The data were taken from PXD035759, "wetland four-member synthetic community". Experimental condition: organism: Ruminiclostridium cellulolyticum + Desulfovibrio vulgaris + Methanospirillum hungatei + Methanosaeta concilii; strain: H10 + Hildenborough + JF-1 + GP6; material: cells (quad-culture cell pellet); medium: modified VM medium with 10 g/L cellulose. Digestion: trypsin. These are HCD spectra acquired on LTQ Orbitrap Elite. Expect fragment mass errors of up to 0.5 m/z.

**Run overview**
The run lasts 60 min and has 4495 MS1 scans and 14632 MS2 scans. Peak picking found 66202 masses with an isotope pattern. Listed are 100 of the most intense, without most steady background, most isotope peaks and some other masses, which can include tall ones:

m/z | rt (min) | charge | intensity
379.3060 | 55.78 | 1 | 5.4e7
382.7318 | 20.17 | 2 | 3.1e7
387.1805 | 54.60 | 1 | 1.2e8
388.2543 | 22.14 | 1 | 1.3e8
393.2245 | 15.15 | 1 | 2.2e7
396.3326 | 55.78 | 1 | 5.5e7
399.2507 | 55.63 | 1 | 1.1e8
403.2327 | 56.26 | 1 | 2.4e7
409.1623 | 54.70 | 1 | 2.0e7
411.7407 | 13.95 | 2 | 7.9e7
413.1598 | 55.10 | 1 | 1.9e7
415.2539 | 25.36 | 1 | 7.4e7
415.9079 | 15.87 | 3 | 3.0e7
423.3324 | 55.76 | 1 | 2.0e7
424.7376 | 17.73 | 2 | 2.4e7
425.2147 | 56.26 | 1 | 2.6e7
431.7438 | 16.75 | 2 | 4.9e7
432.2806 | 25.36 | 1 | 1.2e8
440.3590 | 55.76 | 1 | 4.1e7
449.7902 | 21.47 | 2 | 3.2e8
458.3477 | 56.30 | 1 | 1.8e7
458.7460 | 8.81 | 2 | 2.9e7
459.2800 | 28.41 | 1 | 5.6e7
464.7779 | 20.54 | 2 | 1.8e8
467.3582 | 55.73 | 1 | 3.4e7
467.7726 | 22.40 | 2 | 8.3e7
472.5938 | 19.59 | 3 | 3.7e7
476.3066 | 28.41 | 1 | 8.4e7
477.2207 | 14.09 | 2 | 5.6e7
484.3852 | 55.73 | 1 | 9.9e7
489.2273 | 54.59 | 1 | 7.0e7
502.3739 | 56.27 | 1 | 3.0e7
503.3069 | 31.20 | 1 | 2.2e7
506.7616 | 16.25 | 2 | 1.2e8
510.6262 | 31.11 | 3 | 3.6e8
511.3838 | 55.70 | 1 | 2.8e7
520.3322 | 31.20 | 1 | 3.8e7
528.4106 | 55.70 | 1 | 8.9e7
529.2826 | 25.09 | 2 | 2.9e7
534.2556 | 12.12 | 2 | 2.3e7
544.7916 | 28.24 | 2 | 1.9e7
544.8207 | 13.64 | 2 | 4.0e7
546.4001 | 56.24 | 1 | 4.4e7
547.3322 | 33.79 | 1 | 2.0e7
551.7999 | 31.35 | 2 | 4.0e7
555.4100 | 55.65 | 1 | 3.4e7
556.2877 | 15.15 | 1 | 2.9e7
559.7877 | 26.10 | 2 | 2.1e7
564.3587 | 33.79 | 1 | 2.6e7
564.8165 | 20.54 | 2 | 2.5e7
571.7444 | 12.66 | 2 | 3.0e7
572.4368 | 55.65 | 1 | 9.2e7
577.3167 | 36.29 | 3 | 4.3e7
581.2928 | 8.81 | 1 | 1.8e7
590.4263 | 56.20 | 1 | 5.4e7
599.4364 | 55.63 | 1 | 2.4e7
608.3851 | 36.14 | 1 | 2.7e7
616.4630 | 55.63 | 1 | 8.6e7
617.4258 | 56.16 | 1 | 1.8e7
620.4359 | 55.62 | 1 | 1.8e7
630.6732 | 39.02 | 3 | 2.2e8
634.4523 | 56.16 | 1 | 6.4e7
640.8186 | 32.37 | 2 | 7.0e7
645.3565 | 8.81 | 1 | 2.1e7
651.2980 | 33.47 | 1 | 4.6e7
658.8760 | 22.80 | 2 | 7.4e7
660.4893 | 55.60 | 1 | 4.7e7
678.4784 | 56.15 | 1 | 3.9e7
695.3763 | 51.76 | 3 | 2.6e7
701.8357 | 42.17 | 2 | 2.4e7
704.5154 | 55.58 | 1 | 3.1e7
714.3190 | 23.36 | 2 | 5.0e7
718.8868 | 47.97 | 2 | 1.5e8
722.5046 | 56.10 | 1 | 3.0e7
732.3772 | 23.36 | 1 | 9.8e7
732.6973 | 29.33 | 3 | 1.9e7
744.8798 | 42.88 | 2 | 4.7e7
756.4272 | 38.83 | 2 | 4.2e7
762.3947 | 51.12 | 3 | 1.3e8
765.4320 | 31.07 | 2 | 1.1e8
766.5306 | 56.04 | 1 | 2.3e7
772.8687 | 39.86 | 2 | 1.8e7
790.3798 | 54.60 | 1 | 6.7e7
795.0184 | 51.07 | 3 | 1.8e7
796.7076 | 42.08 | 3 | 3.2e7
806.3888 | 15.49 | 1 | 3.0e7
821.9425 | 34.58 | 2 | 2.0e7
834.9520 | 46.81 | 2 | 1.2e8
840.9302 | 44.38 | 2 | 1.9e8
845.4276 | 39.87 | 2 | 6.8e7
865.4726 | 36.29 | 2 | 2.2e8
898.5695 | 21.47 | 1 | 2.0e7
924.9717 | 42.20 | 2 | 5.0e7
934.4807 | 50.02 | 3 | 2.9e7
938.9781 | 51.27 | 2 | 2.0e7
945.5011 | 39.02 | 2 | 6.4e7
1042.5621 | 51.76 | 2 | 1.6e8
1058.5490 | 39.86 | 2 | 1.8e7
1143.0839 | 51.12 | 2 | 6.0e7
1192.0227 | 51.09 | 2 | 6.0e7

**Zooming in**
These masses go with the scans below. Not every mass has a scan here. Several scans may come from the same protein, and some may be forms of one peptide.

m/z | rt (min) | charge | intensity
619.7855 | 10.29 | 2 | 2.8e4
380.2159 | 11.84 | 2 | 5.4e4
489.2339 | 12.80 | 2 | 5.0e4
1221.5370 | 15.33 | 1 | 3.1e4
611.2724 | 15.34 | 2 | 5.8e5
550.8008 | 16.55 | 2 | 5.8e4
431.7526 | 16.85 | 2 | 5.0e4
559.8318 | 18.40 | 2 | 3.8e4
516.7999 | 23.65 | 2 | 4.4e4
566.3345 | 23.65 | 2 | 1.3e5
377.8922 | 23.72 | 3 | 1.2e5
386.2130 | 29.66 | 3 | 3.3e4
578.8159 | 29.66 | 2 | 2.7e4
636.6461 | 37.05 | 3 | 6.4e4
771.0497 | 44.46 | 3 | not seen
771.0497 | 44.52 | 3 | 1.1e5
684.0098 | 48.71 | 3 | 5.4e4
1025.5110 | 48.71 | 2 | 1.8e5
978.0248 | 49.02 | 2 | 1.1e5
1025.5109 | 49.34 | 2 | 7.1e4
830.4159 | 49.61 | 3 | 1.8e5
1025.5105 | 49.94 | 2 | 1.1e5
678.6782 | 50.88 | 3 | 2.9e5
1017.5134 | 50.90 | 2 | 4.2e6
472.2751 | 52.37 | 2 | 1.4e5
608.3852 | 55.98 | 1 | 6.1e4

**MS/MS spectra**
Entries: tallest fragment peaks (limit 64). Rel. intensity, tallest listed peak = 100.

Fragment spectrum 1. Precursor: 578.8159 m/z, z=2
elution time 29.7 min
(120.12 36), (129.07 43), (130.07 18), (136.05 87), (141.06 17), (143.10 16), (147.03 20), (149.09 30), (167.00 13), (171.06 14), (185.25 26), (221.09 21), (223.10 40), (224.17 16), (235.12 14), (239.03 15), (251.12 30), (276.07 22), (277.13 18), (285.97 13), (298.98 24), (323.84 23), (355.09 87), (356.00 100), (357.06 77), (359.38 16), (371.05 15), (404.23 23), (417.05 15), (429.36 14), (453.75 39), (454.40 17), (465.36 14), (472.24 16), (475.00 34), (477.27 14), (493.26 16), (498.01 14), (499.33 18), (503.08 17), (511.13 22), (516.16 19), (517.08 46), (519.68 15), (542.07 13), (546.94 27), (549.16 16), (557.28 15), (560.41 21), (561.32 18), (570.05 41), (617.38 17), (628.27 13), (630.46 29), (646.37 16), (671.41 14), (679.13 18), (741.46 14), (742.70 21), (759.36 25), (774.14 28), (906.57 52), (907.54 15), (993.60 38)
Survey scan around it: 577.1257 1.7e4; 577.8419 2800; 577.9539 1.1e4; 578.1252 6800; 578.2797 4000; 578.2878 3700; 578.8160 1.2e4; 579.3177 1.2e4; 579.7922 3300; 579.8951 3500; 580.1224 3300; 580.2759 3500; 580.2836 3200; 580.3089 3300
Assignments:
147.03  y1 +K
276.07  y2 +E
404.23  y3 +K
630.46  y5 +LI
759.36  y6 +E
906.57  y7 +F
453.75  y7++
993.60  y8 +S
251.12  b2 +YS
129.07  y1-H2O
499.33  y4-H2O
741.46  y6-H2O
223.10  a2
570.05  prec-H2O++
120.12  imm(F)
907.54  y7 iso1
Candidate sequences: {"YSFELIKEK": "99%"}
Protein: Flavin reductase domain protein FMN-binding (Ccel_2225, B8I4R3)

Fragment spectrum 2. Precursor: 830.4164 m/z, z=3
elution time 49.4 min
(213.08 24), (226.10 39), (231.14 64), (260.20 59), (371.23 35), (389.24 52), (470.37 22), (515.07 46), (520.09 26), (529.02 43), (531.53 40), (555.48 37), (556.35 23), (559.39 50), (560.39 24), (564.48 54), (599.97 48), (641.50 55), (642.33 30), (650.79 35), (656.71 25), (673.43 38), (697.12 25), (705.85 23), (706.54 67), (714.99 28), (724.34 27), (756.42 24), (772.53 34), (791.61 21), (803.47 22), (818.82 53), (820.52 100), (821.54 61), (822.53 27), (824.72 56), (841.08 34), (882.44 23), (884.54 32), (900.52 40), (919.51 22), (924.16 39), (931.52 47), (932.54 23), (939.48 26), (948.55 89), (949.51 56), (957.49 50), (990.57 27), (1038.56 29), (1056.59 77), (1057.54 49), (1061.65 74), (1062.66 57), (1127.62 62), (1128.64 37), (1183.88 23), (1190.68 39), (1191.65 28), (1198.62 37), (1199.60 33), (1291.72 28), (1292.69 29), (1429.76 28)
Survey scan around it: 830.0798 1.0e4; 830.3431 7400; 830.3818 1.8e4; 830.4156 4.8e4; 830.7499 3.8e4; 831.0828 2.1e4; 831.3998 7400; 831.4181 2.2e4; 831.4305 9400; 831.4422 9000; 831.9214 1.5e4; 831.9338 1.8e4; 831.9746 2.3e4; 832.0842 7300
Assignments:
260.20  y2 +LK
389.24  y3 +E
559.39  y5 +GL
706.54  y6 +M[Oxidation]
820.52  y7 +N
948.55  y8 +Q
1061.65  y9 +L
531.53  y9++
1190.68  y10 +E
1291.72  y11 +T
231.14  b2 +ET
673.43  b6
772.53  b7 +V
900.52  b8 +Q
957.49  b9 +G
529.02  b10++ +V
1127.62  b11 +A
564.48  b11++
1198.62  b12 +A
599.97  b12++
650.79  b13++ +T
714.99  b14++ +E
803.47  y7-NH3
213.08  b2-H2O
882.44  b8-H2O
939.48  b9-H2O
1038.56  b10-H2O
705.85  b14-H2O++
1056.59  b10 or y20++
824.72  prec-H2O+++
560.39  y5 iso1
821.54  y7 iso1
949.51  y8 iso1
1062.66  y9 iso1
1128.64  b11 iso1
1191.65  y10 iso1
1199.60  b12 iso1
Candidate sequences: {"ETFASHVQGVAATELQNM[Oxidation]GLELK": "99%"}
Protein: Band 7 protein (Ccel_1382, B8I1D8)

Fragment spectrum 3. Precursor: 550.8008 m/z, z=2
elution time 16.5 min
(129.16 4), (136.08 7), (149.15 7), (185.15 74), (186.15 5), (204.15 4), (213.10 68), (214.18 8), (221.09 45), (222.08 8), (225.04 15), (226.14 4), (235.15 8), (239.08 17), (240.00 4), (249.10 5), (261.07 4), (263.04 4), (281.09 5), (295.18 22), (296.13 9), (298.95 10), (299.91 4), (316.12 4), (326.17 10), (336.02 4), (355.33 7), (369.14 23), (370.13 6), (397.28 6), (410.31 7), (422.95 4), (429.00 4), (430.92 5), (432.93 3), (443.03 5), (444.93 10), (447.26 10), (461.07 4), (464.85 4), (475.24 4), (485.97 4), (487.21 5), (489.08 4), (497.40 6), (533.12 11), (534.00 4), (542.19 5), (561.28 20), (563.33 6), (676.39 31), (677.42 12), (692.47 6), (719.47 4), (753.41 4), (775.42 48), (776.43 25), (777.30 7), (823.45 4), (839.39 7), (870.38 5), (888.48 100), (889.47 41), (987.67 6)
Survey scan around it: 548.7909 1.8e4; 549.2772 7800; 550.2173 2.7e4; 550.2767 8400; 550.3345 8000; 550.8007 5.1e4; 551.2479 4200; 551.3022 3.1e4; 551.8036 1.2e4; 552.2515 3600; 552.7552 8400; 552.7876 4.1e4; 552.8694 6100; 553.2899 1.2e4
Assignments:
204.15  y2 +GK
447.26  y5 +GGE
561.28  y6 +N
676.39  y7 +D
775.42  y8 +V
888.48  y9 +I
444.93  y9++
987.67  y10 +V
213.10  b2 +IV
326.17  b3 +I
129.16  y1-H2O
316.12  y3-NH3
870.38  y9-H2O
185.15  a2
397.28  a4
677.42  y7 iso1
776.43  y8 iso1
889.47  y9 iso1
Candidate sequences: {"IVIVDNGGEGK": "99%"}
Protein: Band 7 protein (Ccel_1382, B8I1D8)

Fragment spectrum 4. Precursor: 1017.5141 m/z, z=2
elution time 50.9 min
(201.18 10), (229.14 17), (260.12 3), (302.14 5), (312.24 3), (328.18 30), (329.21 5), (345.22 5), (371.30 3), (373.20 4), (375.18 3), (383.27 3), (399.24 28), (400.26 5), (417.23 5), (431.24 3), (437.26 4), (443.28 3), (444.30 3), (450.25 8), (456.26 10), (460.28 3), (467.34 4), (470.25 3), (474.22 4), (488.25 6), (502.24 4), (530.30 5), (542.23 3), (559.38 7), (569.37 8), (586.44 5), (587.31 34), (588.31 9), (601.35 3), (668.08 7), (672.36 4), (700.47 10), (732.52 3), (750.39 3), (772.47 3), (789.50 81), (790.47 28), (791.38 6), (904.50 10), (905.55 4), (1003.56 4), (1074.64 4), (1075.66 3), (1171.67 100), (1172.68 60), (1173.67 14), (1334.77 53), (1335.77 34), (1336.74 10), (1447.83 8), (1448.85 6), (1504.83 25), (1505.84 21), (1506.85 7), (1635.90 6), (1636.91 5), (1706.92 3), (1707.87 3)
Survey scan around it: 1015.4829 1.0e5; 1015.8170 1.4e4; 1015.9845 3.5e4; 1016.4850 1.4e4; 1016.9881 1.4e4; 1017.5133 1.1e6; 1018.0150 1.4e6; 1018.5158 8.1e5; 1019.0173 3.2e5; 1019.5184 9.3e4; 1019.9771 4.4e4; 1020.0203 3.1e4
Assignments:
450.25  y4
789.50  y7 +PLE
904.50  y8 +D
1074.64  y10 +AV
1171.67  y11 +P
586.44  y11++
1334.77  y12 +Y
668.08  y12++
1447.83  y13 +I
1504.83  y14 +G
1635.90  y15 +M
1706.92  y16 +A
229.14  b2 +DI
328.18  b3 +V
399.24  b4 +A
530.30  b5 +M
587.31  b6 +G
700.47  b7 +I
345.22  y3-H2O
772.47  y7-NH3
569.37  b6-H2O
201.18  a2
371.30  a4
559.38  a6
672.36  a7
400.26  b4 iso1
588.31  b6 iso1
790.47  y7 iso1
905.55  y8 iso1
1075.66  y10 iso1
1172.68  y11 iso1
1335.77  y12 iso1
1448.85  y13 iso1
1505.84  y14 iso1
1636.91  y15 iso1
1707.87  y16 iso1
Candidate sequences: {"DIVAMGIYPAVDPLESTSR": "99%"}
Protein: ATP synthase subunit beta (atpD, B8I579)

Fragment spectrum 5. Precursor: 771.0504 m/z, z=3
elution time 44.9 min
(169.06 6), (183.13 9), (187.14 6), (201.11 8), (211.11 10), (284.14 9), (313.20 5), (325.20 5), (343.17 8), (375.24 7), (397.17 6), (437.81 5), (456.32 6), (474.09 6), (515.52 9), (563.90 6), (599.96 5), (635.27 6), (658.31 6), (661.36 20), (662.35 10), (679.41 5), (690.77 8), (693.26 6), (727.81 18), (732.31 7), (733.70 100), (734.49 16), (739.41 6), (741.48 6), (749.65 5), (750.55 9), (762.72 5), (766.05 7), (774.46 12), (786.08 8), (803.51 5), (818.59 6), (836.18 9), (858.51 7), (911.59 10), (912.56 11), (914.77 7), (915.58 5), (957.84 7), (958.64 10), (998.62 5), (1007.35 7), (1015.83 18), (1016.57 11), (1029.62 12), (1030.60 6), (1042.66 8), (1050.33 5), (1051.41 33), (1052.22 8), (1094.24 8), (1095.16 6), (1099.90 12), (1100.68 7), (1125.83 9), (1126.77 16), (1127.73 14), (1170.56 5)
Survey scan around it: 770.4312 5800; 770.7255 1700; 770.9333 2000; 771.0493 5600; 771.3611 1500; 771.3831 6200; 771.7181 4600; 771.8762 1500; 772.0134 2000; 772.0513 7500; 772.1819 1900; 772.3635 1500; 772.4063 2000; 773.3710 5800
Assignments:
375.24  y3 +TVR
661.36  y6 +GND
774.46  y7 +L
1170.56  y10 +MQH
635.27  y11++ +V
786.08  y14++ +TAE
914.77  y17++ +GTV
1015.83  y19++ +DS
1051.41  y20++ +A
1099.90  y21++ +P
733.70  y21+++
211.11  b2 +IP
397.17  b4 +AD
741.48  b8
183.13  a2
911.59  y8 or b18++
662.35  y6 iso1
Candidate sequences: {"IPADSGTVTAEVMQHLGNDTVR": "99%"}
Protein: ATP synthase subunit beta (atpD, B8I579)

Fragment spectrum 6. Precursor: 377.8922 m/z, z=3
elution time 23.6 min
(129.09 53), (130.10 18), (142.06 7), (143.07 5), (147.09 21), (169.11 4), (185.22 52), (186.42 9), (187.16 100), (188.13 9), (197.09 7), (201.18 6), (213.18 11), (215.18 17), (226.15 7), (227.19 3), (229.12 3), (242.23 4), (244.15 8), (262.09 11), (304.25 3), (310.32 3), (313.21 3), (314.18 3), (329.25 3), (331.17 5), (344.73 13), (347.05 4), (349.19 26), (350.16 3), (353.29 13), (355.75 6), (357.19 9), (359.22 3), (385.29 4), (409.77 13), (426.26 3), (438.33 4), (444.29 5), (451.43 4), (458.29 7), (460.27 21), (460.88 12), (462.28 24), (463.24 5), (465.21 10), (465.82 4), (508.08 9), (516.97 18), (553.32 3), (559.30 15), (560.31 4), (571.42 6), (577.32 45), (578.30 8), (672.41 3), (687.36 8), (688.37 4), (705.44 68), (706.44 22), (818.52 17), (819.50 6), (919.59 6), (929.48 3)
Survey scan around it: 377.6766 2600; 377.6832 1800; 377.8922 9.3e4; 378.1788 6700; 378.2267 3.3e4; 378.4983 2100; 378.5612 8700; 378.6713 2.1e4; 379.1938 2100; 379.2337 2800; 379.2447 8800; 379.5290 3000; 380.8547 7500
Assignments:
147.09  y1 +K
262.09  y2 +D
349.19  y3 +S
462.28  y4 +I
577.32  y5 +D
705.44  y6 +K
353.29  y6++
818.52  y7 +I
409.77  y7++
919.59  y8 +T
460.27  y8++
516.97  y9++ +L
213.18  b2 +VL
314.18  b3 +T
129.09  y1-H2O
244.15  y2-H2O
331.17  y3-H2O
444.29  y4-H2O
559.30  y5-H2O
687.36  y6-H2O
185.22  a2
350.16  y3 iso1
463.24  y4 iso1
578.30  y5 iso1
706.44  y6 iso1
819.50  y7 iso1
Candidate sequences: {"VLTIKDISDK": "99%"}
Protein: Band 7 protein (Ccel_1382, B8I1D8)

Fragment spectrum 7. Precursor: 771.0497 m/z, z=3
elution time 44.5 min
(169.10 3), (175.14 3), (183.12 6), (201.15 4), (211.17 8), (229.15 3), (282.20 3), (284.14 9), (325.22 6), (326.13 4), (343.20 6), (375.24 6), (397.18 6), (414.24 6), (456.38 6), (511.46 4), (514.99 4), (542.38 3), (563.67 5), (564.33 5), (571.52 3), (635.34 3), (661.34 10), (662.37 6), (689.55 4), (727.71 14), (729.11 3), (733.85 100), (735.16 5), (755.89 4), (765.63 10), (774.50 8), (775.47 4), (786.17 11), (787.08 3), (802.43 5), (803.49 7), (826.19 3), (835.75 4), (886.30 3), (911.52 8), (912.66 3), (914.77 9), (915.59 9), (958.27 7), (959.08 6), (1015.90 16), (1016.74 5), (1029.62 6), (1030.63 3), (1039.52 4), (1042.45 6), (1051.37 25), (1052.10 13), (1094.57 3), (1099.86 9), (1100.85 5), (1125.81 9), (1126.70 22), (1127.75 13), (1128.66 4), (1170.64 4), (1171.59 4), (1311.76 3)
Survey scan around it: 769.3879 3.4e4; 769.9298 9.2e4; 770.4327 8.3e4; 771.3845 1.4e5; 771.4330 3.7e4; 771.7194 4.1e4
The same precursor as scan 5 and at about the same time. Shared peaks include scan 5's y10, y11++, y14++, y17++, y19++, y20++, y21++ and y21+++.
Assignments:
175.14  y1 +R
375.24  y3 +TV
661.34  y6 +GND
774.50  y7 +L
911.52  y8 +H
1039.52  y9 +Q
1170.64  y10 +M
635.34  y11++ +V
786.17  y14++ +TAE
835.75  y15++ +V
914.77  y17++ +GT
958.27  y18++ +S
1015.90  y19++ +D
1051.37  y20++ +A
1099.86  y21++ +P
733.85  y21+++
211.17  b2 +IP
282.20  b3 +A
397.18  b4 +D
1042.45  b11
571.52  b12++ +V
826.19  b16++
183.12  a2
727.71  y21-H2O+++ or y21-NH3+++
662.37  y6 iso1
775.47  y7 iso1
912.66  y8 iso1
Candidate sequences: {"IPADSGTVTAEVMQHLGNDTVR": "99%"}
Protein: ATP synthase subunit beta (atpD, B8I579)

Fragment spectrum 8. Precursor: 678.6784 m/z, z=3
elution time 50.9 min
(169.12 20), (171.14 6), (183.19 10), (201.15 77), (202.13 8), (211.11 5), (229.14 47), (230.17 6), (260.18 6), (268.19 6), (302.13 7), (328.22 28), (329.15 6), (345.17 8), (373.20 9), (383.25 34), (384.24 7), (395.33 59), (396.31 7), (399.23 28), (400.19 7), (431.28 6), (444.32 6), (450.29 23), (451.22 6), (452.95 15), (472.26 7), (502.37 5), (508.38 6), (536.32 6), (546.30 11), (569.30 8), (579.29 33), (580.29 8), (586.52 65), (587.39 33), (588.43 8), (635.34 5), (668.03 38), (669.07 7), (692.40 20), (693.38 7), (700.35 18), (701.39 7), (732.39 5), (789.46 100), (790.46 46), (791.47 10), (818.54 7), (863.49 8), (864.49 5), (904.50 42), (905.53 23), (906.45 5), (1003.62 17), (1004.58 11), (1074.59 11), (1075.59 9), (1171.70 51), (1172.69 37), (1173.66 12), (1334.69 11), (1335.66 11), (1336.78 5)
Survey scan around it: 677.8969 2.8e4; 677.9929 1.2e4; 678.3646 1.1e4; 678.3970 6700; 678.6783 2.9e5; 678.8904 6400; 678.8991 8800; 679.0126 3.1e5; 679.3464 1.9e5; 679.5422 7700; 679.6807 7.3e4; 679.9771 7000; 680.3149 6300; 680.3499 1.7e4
Same neutral mass as scan 4, at another charge and at about the same time. Shared peaks include that scan's y4, y7, y8, y10, y11, y11++, y12 and y12++.
Assignments:
450.29  y4
579.29  y5 +E
692.40  y6 +L
789.46  y7 +P
395.33  y7++
904.50  y8 +D
452.95  y8++
1003.62  y9 +V
1074.59  y10 +A
1171.70  y11 +P
586.52  y11++
1334.69  y12 +Y
668.03  y12++
818.54  y15++ +MGI
229.14  b2 +DI
328.22  b3 +V
399.23  b4 +A
700.35  b7 +MGI
863.49  b8 +Y
345.17  y3-H2O
211.11  b2-H2O
569.30  b6-H2O
201.15  a2
400.19  b4 iso1
451.22  y4 iso1
580.29  y5 iso1
693.38  y6 iso1
701.39  b7 iso1
790.46  y7 iso1
864.49  b8 iso1
905.53  y8 iso1
1004.58  y9 iso1
1075.59  y10 iso1
1172.69  y11 iso1
1335.66  y12 iso1
Candidate sequences: {"DIVAMGIYPAVDPLESTSR": "99%"}
Protein: ATP synthase subunit beta (atpD, B8I579)

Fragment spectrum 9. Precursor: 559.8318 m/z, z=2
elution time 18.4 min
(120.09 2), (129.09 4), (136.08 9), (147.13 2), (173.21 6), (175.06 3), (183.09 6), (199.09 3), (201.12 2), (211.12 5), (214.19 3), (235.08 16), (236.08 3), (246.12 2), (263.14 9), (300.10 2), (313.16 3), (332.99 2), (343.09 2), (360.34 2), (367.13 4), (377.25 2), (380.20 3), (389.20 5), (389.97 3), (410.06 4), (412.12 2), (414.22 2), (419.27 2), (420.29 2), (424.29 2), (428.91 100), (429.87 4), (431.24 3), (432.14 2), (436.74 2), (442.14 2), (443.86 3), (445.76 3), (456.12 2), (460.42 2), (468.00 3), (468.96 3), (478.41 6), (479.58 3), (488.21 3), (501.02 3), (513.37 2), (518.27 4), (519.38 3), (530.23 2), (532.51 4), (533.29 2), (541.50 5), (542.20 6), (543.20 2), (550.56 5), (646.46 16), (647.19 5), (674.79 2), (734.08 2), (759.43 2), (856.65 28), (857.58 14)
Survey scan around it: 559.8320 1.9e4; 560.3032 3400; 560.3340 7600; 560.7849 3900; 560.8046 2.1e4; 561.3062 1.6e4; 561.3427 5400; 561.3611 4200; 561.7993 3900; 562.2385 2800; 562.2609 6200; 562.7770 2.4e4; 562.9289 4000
Assignments:
175.06  y1 +R
389.20  y3 +TI
518.27  y4 +E
646.46  y5 +K
759.43  y6 +I
380.20  y6++
856.65  y7 +P
428.91  y7++
263.14  b2 +YV
235.08  a2
857.58  y7 iso1
Candidate sequences: {"YVPIKETIR": "99%"}
Protein: ATP synthase subunit beta (atpD, B8I579)

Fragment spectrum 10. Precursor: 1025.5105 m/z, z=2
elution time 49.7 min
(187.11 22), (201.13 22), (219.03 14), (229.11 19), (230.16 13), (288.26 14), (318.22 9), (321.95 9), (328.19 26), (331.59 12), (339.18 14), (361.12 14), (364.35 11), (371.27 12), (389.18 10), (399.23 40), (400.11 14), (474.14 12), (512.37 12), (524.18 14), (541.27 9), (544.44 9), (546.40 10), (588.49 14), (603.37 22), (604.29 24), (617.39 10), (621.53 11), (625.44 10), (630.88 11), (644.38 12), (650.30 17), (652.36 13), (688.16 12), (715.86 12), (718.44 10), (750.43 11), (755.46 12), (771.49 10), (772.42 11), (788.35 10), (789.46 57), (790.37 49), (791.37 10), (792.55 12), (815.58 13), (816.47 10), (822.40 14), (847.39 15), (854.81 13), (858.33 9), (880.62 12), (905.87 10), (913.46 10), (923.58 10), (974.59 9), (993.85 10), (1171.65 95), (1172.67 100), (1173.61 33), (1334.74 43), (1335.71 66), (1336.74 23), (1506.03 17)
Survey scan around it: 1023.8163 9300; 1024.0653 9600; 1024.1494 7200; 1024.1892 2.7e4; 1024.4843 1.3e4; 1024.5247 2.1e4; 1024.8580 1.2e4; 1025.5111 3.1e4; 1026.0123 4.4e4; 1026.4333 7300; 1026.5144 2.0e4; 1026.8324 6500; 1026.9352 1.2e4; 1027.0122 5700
Relative to scan 4, this peptide measures about 15.99 Da heavier. Shared peaks include that scan's b2, b3, b4, y7, y11 and y12. Shifted by that mass: that scan's b5 to 546.40, b6 to 603.37.
Assignments:
789.46  y7
1171.65  y11
1334.74  y12 +Y
229.11  b2 +DI
328.19  b3 +V
399.23  b4 +A
546.40  b5 +M[Oxidation]
603.37  b6 +G
771.49  y7-H2O
772.42  y7-NH3
201.13  a2
371.27  a4
400.11  b4 iso1
Candidate sequences: {"DIVAM[Oxidation]GIYPAVDPLESTSR": "90%"}
Protein: ATP synthase subunit beta (atpD, B8I579)

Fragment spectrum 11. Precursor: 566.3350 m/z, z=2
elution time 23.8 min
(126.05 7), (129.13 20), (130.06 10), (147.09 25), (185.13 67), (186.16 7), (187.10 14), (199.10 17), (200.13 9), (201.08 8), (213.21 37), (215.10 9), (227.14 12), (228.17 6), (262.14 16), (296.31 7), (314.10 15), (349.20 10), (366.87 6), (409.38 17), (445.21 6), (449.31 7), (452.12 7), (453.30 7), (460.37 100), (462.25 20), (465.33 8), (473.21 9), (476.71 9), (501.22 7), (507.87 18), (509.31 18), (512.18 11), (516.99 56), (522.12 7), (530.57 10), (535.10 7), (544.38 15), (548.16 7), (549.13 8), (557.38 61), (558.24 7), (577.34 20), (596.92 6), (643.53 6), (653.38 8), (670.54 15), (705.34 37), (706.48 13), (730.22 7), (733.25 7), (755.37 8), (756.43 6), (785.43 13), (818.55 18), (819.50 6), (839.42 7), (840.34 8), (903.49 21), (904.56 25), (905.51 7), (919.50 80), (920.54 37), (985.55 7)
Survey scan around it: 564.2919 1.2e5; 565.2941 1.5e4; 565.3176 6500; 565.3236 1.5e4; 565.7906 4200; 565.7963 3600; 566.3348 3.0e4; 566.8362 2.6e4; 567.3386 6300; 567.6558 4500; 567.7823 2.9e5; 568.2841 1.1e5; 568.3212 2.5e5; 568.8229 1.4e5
Same neutral mass as scan 6, at another charge and at about the same time. Recurring here: scan 6's y3, y4, y5, y6, y7, y8, y8++ and y9++.
Assignments:
147.09  y1 +K
262.14  y2 +D
349.20  y3 +S
462.25  y4 +I
577.34  y5 +D
705.34  y6 +K
818.55  y7 +I
919.50  y8 +T
460.37  y8++
516.99  y9++ +L
213.21  b2 +VL
314.10  b3 +T
670.54  b6 +IKD
985.55  b9 +ISD
129.13  y1-H2O
445.21  y4-NH3
296.31  b3-H2O
653.38  b6-NH3
185.13  a2
557.38  prec-H2O++
706.48  y6 iso1
819.50  y7 iso1
920.54  y8 iso1
Candidate sequences: {"VLTIKDISDK": "99%"}
Protein: Band 7 protein (Ccel_1382, B8I1D8)

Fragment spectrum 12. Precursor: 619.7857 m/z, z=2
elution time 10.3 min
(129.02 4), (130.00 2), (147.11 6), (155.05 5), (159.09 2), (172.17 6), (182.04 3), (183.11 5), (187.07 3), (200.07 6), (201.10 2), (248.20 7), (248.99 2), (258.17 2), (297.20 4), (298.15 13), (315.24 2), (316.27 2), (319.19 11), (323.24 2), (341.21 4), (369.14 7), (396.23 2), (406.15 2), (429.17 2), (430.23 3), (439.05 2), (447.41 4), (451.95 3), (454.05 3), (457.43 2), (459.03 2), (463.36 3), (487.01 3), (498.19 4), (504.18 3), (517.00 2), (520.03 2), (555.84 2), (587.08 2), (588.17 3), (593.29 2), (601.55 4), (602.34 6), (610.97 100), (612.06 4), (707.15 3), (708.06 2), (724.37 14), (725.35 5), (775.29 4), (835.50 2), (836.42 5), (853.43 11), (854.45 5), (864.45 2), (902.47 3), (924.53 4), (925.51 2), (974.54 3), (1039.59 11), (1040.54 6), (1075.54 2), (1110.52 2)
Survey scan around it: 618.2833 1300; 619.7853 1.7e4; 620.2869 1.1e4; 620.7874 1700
Assignments:
147.11  y1 +K
248.20  y2 +T
319.19  y3 +A
447.41  y4 +Q
724.37  y6 +NY
853.43  y7 +E
924.53  y8 +A
1039.59  y9 +D
1110.52  y10 +A
555.84  y10++
200.07  b2 +QA
315.24  b3 +D
129.02  y1-H2O
429.17  y4-H2O
430.23  y4-NH3
593.29  y5-NH3
835.50  y7-H2O
836.42  y7-NH3
182.04  b2-H2O
183.11  b2-NH3
298.15  b3-NH3
369.14  b4-NH3
498.19  b5-NH3
775.29  b7-NH3
902.47  b8-H2O
1075.54  b10-NH3
172.17  a2
610.97  prec-H2O++
725.35  y6 iso1
854.45  y7 iso1
925.51  y8 iso1
1040.54  y9 iso1
Candidate sequences: {"QADAENYQATK": "99%"}
Protein: Band 7 protein (Ccel_1382, B8I1D8)

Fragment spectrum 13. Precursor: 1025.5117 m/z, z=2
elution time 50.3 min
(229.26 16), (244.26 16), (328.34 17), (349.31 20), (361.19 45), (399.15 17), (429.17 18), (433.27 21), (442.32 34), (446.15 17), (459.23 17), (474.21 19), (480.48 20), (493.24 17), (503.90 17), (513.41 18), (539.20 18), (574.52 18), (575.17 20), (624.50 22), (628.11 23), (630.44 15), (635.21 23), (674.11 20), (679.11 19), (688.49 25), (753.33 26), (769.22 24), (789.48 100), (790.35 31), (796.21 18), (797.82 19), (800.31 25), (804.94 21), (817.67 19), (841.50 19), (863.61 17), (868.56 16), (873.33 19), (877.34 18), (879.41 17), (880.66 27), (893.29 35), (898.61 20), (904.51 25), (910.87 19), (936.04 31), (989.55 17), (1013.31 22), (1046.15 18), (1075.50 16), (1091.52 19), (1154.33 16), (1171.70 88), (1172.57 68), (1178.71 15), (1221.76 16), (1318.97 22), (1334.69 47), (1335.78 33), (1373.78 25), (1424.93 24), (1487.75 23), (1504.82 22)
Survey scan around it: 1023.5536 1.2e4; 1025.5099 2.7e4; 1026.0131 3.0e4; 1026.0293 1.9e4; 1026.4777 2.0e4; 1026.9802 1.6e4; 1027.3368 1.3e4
The same precursor as scan 10. Recurring here: that scan's b2, b3, b4, y7, y11 and y12.
Assignments:
789.48  y7
904.51  y8 +D
1171.70  y11 +PAV
1334.69  y12 +Y
1504.82  y14 +GI
229.26  b2 +DI
328.34  b3 +V
399.15  b4 +A
879.41  b8
244.26  y2-H2O
433.27  y4-NH3
1487.75  y14-NH3
688.49  a7
790.35  y7 iso1
1172.57  y11 iso1
1335.78  y12 iso1
Candidate sequences: {"DIVAM[Oxidation]GIYPAVDPLESTSR": "90%"}
Protein: ATP synthase subunit beta (atpD, B8I579)

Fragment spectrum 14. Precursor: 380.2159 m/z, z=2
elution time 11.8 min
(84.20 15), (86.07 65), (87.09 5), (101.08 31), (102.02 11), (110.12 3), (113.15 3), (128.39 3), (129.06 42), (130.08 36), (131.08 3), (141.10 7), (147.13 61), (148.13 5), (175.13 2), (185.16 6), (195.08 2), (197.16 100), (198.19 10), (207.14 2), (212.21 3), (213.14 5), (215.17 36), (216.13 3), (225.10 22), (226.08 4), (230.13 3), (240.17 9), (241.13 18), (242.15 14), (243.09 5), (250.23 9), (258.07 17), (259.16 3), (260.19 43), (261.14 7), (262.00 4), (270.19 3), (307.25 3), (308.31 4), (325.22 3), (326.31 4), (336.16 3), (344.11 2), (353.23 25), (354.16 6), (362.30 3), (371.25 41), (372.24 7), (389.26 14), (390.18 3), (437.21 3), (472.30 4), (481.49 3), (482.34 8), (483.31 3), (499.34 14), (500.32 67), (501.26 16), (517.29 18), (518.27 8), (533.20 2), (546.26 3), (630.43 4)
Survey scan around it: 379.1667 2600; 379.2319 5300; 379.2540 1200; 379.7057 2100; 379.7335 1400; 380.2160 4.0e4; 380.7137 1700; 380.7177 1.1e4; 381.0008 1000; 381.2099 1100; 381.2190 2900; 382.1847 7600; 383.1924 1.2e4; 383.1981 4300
Assignments:
147.13  y1 +K
260.19  y2 +L
630.43  y6
500.32  b5
129.06  y1-H2O
241.13  b2-H2O
344.11  a3
371.25  prec-H2O++
86.07  imm(L/I)
Candidate sequences: {"EEIAGLK": "55%"}
Protein: Integrase family protein (Ccel_0820, B8I8G5), if the peptide is right

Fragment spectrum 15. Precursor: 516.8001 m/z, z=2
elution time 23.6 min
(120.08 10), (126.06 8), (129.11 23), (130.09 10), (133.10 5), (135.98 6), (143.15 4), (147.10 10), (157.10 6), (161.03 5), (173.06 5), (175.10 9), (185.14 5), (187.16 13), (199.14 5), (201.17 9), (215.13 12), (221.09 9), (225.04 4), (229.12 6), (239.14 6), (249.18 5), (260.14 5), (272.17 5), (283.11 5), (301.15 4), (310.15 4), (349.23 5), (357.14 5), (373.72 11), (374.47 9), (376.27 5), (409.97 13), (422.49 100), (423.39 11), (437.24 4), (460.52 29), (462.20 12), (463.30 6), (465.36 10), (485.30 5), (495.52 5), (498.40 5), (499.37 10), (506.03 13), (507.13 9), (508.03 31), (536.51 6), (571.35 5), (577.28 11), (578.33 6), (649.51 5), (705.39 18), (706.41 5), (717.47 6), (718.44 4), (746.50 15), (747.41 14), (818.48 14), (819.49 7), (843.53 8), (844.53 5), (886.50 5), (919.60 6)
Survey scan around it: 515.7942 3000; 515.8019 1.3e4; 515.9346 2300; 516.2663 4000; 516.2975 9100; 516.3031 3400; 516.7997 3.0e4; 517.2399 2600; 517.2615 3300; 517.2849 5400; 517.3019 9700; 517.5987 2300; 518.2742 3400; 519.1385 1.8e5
Compared with scan 6, the neutral mass is about 99.07 Da lighter. The peaks in common include scan 6's y3, y4, y5, y6, y7, y7++, y8 and y8++. Moved by the same mass: that scan's b3 to 215.13 (b2 here).
Assignments:
147.10  y1 +K
349.23  y3 +SD
462.20  y4 +I
577.28  y5 +D
705.39  y6 +K
818.48  y7 +I
409.97  y7++
919.60  y8 +T
460.52  y8++
215.13  b2 +LT
571.35  b5 +IKD
886.50  b8 +ISD
129.11  y1-H2O
310.15  b3-H2O
187.16  a2
508.03  prec-H2O++
706.41  y6 iso1
819.49  y7 iso1
Candidate sequences: {"LTIKDISDK": "99%"}
Protein: Band 7 protein (Ccel_1382, B8I1D8)

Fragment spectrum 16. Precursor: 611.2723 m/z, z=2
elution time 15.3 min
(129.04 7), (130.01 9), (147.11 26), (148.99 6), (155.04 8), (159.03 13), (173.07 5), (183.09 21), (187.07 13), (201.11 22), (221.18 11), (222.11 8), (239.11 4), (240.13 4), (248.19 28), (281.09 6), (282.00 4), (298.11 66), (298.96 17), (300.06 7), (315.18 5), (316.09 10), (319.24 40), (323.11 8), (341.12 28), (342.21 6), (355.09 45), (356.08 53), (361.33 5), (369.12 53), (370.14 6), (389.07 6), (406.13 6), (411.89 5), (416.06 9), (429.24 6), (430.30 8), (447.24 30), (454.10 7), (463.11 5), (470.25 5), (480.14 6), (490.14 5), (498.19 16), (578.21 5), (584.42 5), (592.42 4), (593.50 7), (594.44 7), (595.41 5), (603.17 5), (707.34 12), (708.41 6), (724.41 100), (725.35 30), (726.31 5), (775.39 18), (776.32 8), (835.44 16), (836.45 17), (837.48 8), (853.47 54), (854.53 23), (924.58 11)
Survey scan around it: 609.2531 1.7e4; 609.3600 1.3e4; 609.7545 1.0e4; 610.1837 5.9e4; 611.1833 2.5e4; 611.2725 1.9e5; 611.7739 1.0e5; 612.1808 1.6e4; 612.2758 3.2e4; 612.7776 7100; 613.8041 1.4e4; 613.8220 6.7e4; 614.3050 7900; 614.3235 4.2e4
Against scan 12, the neutral mass is about 17.03 Da lighter. Recurring here: scan 12's y1, y2, y3, y4, y6, y7 and y8. Shifted by that mass: scan 12's b2 to 183.09, b3 to 298.11.
Assignments:
147.11  y1 +K
248.19  y2 +T
319.24  y3 +A
447.24  y4 +Q
724.41  y6 +NY
853.47  y7 +E
924.58  y8 +A
183.09  b2 +[Gln->pyro-Glu]-QA
298.11  b3 +D
369.12  b4 +A
498.19  b5 +E
775.39  b7 +NY
129.04  y1-H2O
130.01  y1-NH3
429.24  y4-H2O
430.30  y4-NH3
592.42  y5-H2O
707.34  y6-NH3
835.44  y7-H2O
836.45  y7-NH3
281.09  b3-NH3
480.14  b5-H2O
155.04  a2
341.12  a4
470.25  a5
370.14  b4 iso1
708.41  y6-NH3 iso1
725.35  y6 iso1
776.32  b7 iso1
837.48  y7-NH3 iso1
854.53  y7 iso1
Candidate sequences: {"[Gln->pyro-Glu]-QADAENYQATK": "99%"}
Protein: Band 7 protein (Ccel_1382, B8I1D8)

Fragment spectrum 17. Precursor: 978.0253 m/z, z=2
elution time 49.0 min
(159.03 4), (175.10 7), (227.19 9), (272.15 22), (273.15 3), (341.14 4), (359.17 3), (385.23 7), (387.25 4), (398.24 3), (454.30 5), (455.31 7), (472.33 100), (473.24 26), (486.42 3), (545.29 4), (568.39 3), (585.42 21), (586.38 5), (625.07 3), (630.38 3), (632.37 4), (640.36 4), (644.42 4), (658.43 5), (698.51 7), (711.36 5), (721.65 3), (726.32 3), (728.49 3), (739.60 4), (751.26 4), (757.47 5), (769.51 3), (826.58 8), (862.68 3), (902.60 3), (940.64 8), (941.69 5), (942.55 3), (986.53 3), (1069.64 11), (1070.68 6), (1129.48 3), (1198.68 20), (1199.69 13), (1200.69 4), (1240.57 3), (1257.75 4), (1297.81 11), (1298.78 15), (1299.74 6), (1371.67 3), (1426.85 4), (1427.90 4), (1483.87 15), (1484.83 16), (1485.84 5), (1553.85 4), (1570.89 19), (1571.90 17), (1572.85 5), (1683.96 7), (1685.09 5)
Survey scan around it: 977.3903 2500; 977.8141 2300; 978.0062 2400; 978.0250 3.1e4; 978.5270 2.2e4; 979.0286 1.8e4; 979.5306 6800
Assignments:
175.10  y1 +R
585.42  y5
698.51  y6 +L
826.58  y7 +Q
940.64  y8 +N
1069.64  y9 +E
1198.68  y10 +E
1297.81  y11 +V
1426.85  y12 +E
1483.87  y13 +G
1570.89  y14 +S
1683.96  y15 +L
159.03  b2 +SA
272.15  b3 +I
385.23  b4 +L
658.43  b7 +SGE
757.47  b8 +V
1129.48  b11 +EEN
1257.75  b12 +Q
568.39  y5-NH3
1553.85  y14-NH3
640.36  b7-H2O
1240.57  b12-NH3
630.38  a7
472.33  y4 or b5
586.38  y5 iso1
941.69  y8 iso1
1070.68  y9 iso1
1199.69  y10 iso1
1427.90  y12 iso1
1484.83  y13 iso1
1571.90  y14 iso1
1685.09  y15 iso1
Candidate sequences: {"SAILSGEVEENQLLPSLR": "99%"}
Protein: Transcriptional regulator, GntR family (Ccel_0222, B8I529)

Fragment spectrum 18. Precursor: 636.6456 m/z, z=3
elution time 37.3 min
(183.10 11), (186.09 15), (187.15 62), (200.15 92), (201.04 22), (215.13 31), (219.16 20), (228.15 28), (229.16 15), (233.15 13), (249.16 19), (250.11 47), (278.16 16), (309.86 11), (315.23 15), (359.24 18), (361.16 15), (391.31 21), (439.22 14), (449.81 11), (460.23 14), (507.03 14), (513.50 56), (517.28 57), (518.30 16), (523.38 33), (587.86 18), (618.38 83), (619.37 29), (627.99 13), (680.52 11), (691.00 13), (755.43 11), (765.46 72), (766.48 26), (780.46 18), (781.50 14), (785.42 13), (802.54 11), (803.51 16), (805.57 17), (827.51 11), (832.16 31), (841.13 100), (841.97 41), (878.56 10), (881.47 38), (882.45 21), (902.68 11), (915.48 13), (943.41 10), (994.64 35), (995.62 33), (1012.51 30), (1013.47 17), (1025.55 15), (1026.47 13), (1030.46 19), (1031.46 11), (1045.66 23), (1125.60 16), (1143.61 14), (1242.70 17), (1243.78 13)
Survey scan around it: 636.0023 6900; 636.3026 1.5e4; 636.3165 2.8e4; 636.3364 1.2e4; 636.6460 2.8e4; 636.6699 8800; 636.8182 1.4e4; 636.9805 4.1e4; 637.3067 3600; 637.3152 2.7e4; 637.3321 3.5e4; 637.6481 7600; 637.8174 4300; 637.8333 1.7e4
Assignments:
361.16  y3 +GER
460.23  y4 +V
517.28  y5 +G
618.38  y6 +T
309.86  y6++
765.46  y7 +F
878.56  y8 +I
1242.70  y12
805.57  y15++ +TEH
841.13  y16++ +A
228.15  b2 +NI
780.46  b8
943.41  b9 +Y
1030.46  b10 +S
1143.61  b11 +I
1012.51  b10-H2O
1125.60  b11-H2O
200.15  a2
518.30  y5 iso1
619.37  y6 iso1
766.48  y7 iso1
1013.47  b10-H2O iso1
1031.46  b10 iso1
1243.78  y12 iso1
Candidate sequences: {"NIATEHGGYSIFTGVGER": "99%"}
Protein: ATP synthase subunit beta (atpD, B8I579)

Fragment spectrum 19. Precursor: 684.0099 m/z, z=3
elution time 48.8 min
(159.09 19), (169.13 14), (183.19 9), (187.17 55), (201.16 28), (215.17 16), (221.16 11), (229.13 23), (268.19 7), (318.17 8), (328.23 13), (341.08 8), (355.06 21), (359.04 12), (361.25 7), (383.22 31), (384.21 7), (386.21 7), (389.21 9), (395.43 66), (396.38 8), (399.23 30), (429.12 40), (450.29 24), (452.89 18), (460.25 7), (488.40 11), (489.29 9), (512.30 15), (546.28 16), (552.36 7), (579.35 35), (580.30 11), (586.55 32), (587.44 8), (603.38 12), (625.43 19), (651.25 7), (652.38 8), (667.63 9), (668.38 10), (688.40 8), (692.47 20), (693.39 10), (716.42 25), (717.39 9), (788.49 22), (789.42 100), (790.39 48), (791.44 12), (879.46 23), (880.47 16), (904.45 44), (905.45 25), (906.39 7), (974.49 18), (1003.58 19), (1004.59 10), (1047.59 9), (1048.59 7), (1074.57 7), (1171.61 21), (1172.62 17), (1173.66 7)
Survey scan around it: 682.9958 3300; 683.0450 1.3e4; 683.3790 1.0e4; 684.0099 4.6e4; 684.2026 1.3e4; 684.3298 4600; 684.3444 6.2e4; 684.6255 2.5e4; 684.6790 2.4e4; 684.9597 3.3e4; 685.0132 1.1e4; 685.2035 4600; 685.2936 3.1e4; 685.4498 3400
Same neutral mass as scan 13, at another charge, but 2 min earlier. Shared peaks include that scan's b2, b3, b4, b8, y7, y8 and y11.
Assignments:
450.29  y4
579.35  y5 +E
692.47  y6 +L
789.42  y7 +P
395.43  y7++
904.45  y8 +D
452.89  y8++
1003.58  y9 +V
1074.57  y10 +A
1171.61  y11 +P
586.55  y11++
229.13  b2 +DI
328.23  b3 +V
399.23  b4 +A
546.28  b5 +M[Oxidation]
603.38  b6 +G
716.42  b7 +I
879.46  b8 +Y
1047.59  b10 +PA
201.16  a2
688.40  a7
580.30  y5 iso1
693.39  y6 iso1
717.39  b7 iso1
790.39  y7 iso1
880.47  b8 iso1
905.45  y8 iso1
1004.59  y9 iso1
1048.59  b10 iso1
1172.62  y11 iso1
Candidate sequences: {"DIVAM[Oxidation]GIYPAVDPLESTSR": "99%"}
Protein: ATP synthase subunit beta (atpD, B8I579)

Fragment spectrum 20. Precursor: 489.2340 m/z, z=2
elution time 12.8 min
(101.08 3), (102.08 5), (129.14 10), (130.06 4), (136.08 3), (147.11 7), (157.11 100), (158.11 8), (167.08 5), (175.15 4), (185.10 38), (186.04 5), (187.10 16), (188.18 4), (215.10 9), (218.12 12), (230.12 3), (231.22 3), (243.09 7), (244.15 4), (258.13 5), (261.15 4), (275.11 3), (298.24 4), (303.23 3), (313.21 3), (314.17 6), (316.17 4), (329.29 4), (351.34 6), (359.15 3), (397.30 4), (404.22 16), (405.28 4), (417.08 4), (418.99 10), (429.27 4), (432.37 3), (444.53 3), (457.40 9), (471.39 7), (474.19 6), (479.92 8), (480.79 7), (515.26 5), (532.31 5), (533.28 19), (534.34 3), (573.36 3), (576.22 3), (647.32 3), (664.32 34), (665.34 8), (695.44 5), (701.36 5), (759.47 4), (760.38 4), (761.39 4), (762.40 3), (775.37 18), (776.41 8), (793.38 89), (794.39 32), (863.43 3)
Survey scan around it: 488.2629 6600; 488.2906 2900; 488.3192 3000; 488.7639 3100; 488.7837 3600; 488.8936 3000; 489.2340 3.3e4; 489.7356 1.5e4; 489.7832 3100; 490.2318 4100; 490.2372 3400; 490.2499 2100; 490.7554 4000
Assignments:
147.11  y1 +K
218.12  y2 +A
404.22  y4 +GE
533.28  y5 +E
664.32  y6 +M
793.38  y7 +E
185.10  b2 +AI
314.17  b3 +E
129.14  y1-H2O
515.26  y5-H2O
647.32  y6-NH3
775.37  y7-H2O
167.08  b2-H2O
157.11  a2
405.28  y4 iso1
534.34  y5 iso1
665.34  y6 iso1
794.39  y7 iso1
Candidate sequences: {"AIEMEGEAK": "99%"}
Protein: Band 7 protein (Ccel_1382, B8I1D8)

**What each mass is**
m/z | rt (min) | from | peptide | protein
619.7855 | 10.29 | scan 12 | QADAENYQATK | Band 7 protein (B8I1D8)
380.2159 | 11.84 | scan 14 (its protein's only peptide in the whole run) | EEIAGLK (uncertain) | Integrase family protein (B8I8G5), if the peptide is right (rests on one peptide)
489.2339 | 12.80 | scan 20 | AIEMEGEAK | Band 7 protein (B8I1D8)
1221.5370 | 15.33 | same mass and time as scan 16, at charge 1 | [Gln->pyro-Glu]-QADAENYQATK | Band 7 protein (B8I1D8)
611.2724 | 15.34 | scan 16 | [Gln->pyro-Glu]-QADAENYQATK | Band 7 protein (B8I1D8)
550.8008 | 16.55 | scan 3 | IVIVDNGGEGK | Band 7 protein (B8I1D8)
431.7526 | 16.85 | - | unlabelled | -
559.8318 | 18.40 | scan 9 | YVPIKETIR | atpD
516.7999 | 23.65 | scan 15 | LTIKDISDK | Band 7 protein (B8I1D8)
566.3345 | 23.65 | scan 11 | VLTIKDISDK | Band 7 protein (B8I1D8)
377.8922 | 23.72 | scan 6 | VLTIKDISDK | Band 7 protein (B8I1D8)
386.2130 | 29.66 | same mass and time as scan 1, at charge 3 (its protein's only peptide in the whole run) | YSFELIKEK | Flavin reductase domain protein FMN-binding (B8I4R3) (rests on one peptide)
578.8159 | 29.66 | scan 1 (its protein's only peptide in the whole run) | YSFELIKEK | Flavin reductase domain protein FMN-binding (B8I4R3) (rests on one peptide)
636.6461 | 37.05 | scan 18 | NIATEHGGYSIFTGVGER | atpD
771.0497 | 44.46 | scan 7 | IPADSGTVTAEVMQHLGNDTVR | atpD
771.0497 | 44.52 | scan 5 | IPADSGTVTAEVMQHLGNDTVR | atpD
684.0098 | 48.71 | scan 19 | DIVAM[Oxidation]GIYPAVDPLESTSR | atpD
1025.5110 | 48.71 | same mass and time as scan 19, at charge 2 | DIVAM[Oxidation]GIYPAVDPLESTSR | atpD
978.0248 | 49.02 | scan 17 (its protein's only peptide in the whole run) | SAILSGEVEENQLLPSLR | Transcriptional regulator, GntR family (B8I529) (rests on one peptide)
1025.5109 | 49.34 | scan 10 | DIVAM[Oxidation]GIYPAVDPLESTSR | atpD
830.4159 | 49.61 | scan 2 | ETFASHVQGVAATELQNM[Oxidation]GLELK | Band 7 protein (B8I1D8)
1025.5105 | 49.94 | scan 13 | DIVAM[Oxidation]GIYPAVDPLESTSR | atpD
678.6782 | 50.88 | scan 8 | DIVAMGIYPAVDPLESTSR | atpD
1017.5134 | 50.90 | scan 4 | DIVAMGIYPAVDPLESTSR | atpD
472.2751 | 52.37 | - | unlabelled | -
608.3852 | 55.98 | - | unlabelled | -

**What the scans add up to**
- Scans 2, 3, 6, 11, 12, 15, 16 and 20: 6 peptides of Band 7 protein (Ccel_1382, B8I1D8). These scans cover residues 152-184, 313-323, 342-350 and 416-426 of its 475 residues.
- Scans 4, 5, 7, 8, 9, 10, 13, 18 and 19: 4 peptides of ATP synthase subunit beta (atpD, B8I579). These scans cover residues 34-55, 168-185, 328-346 and 421-429 of its 465 residues.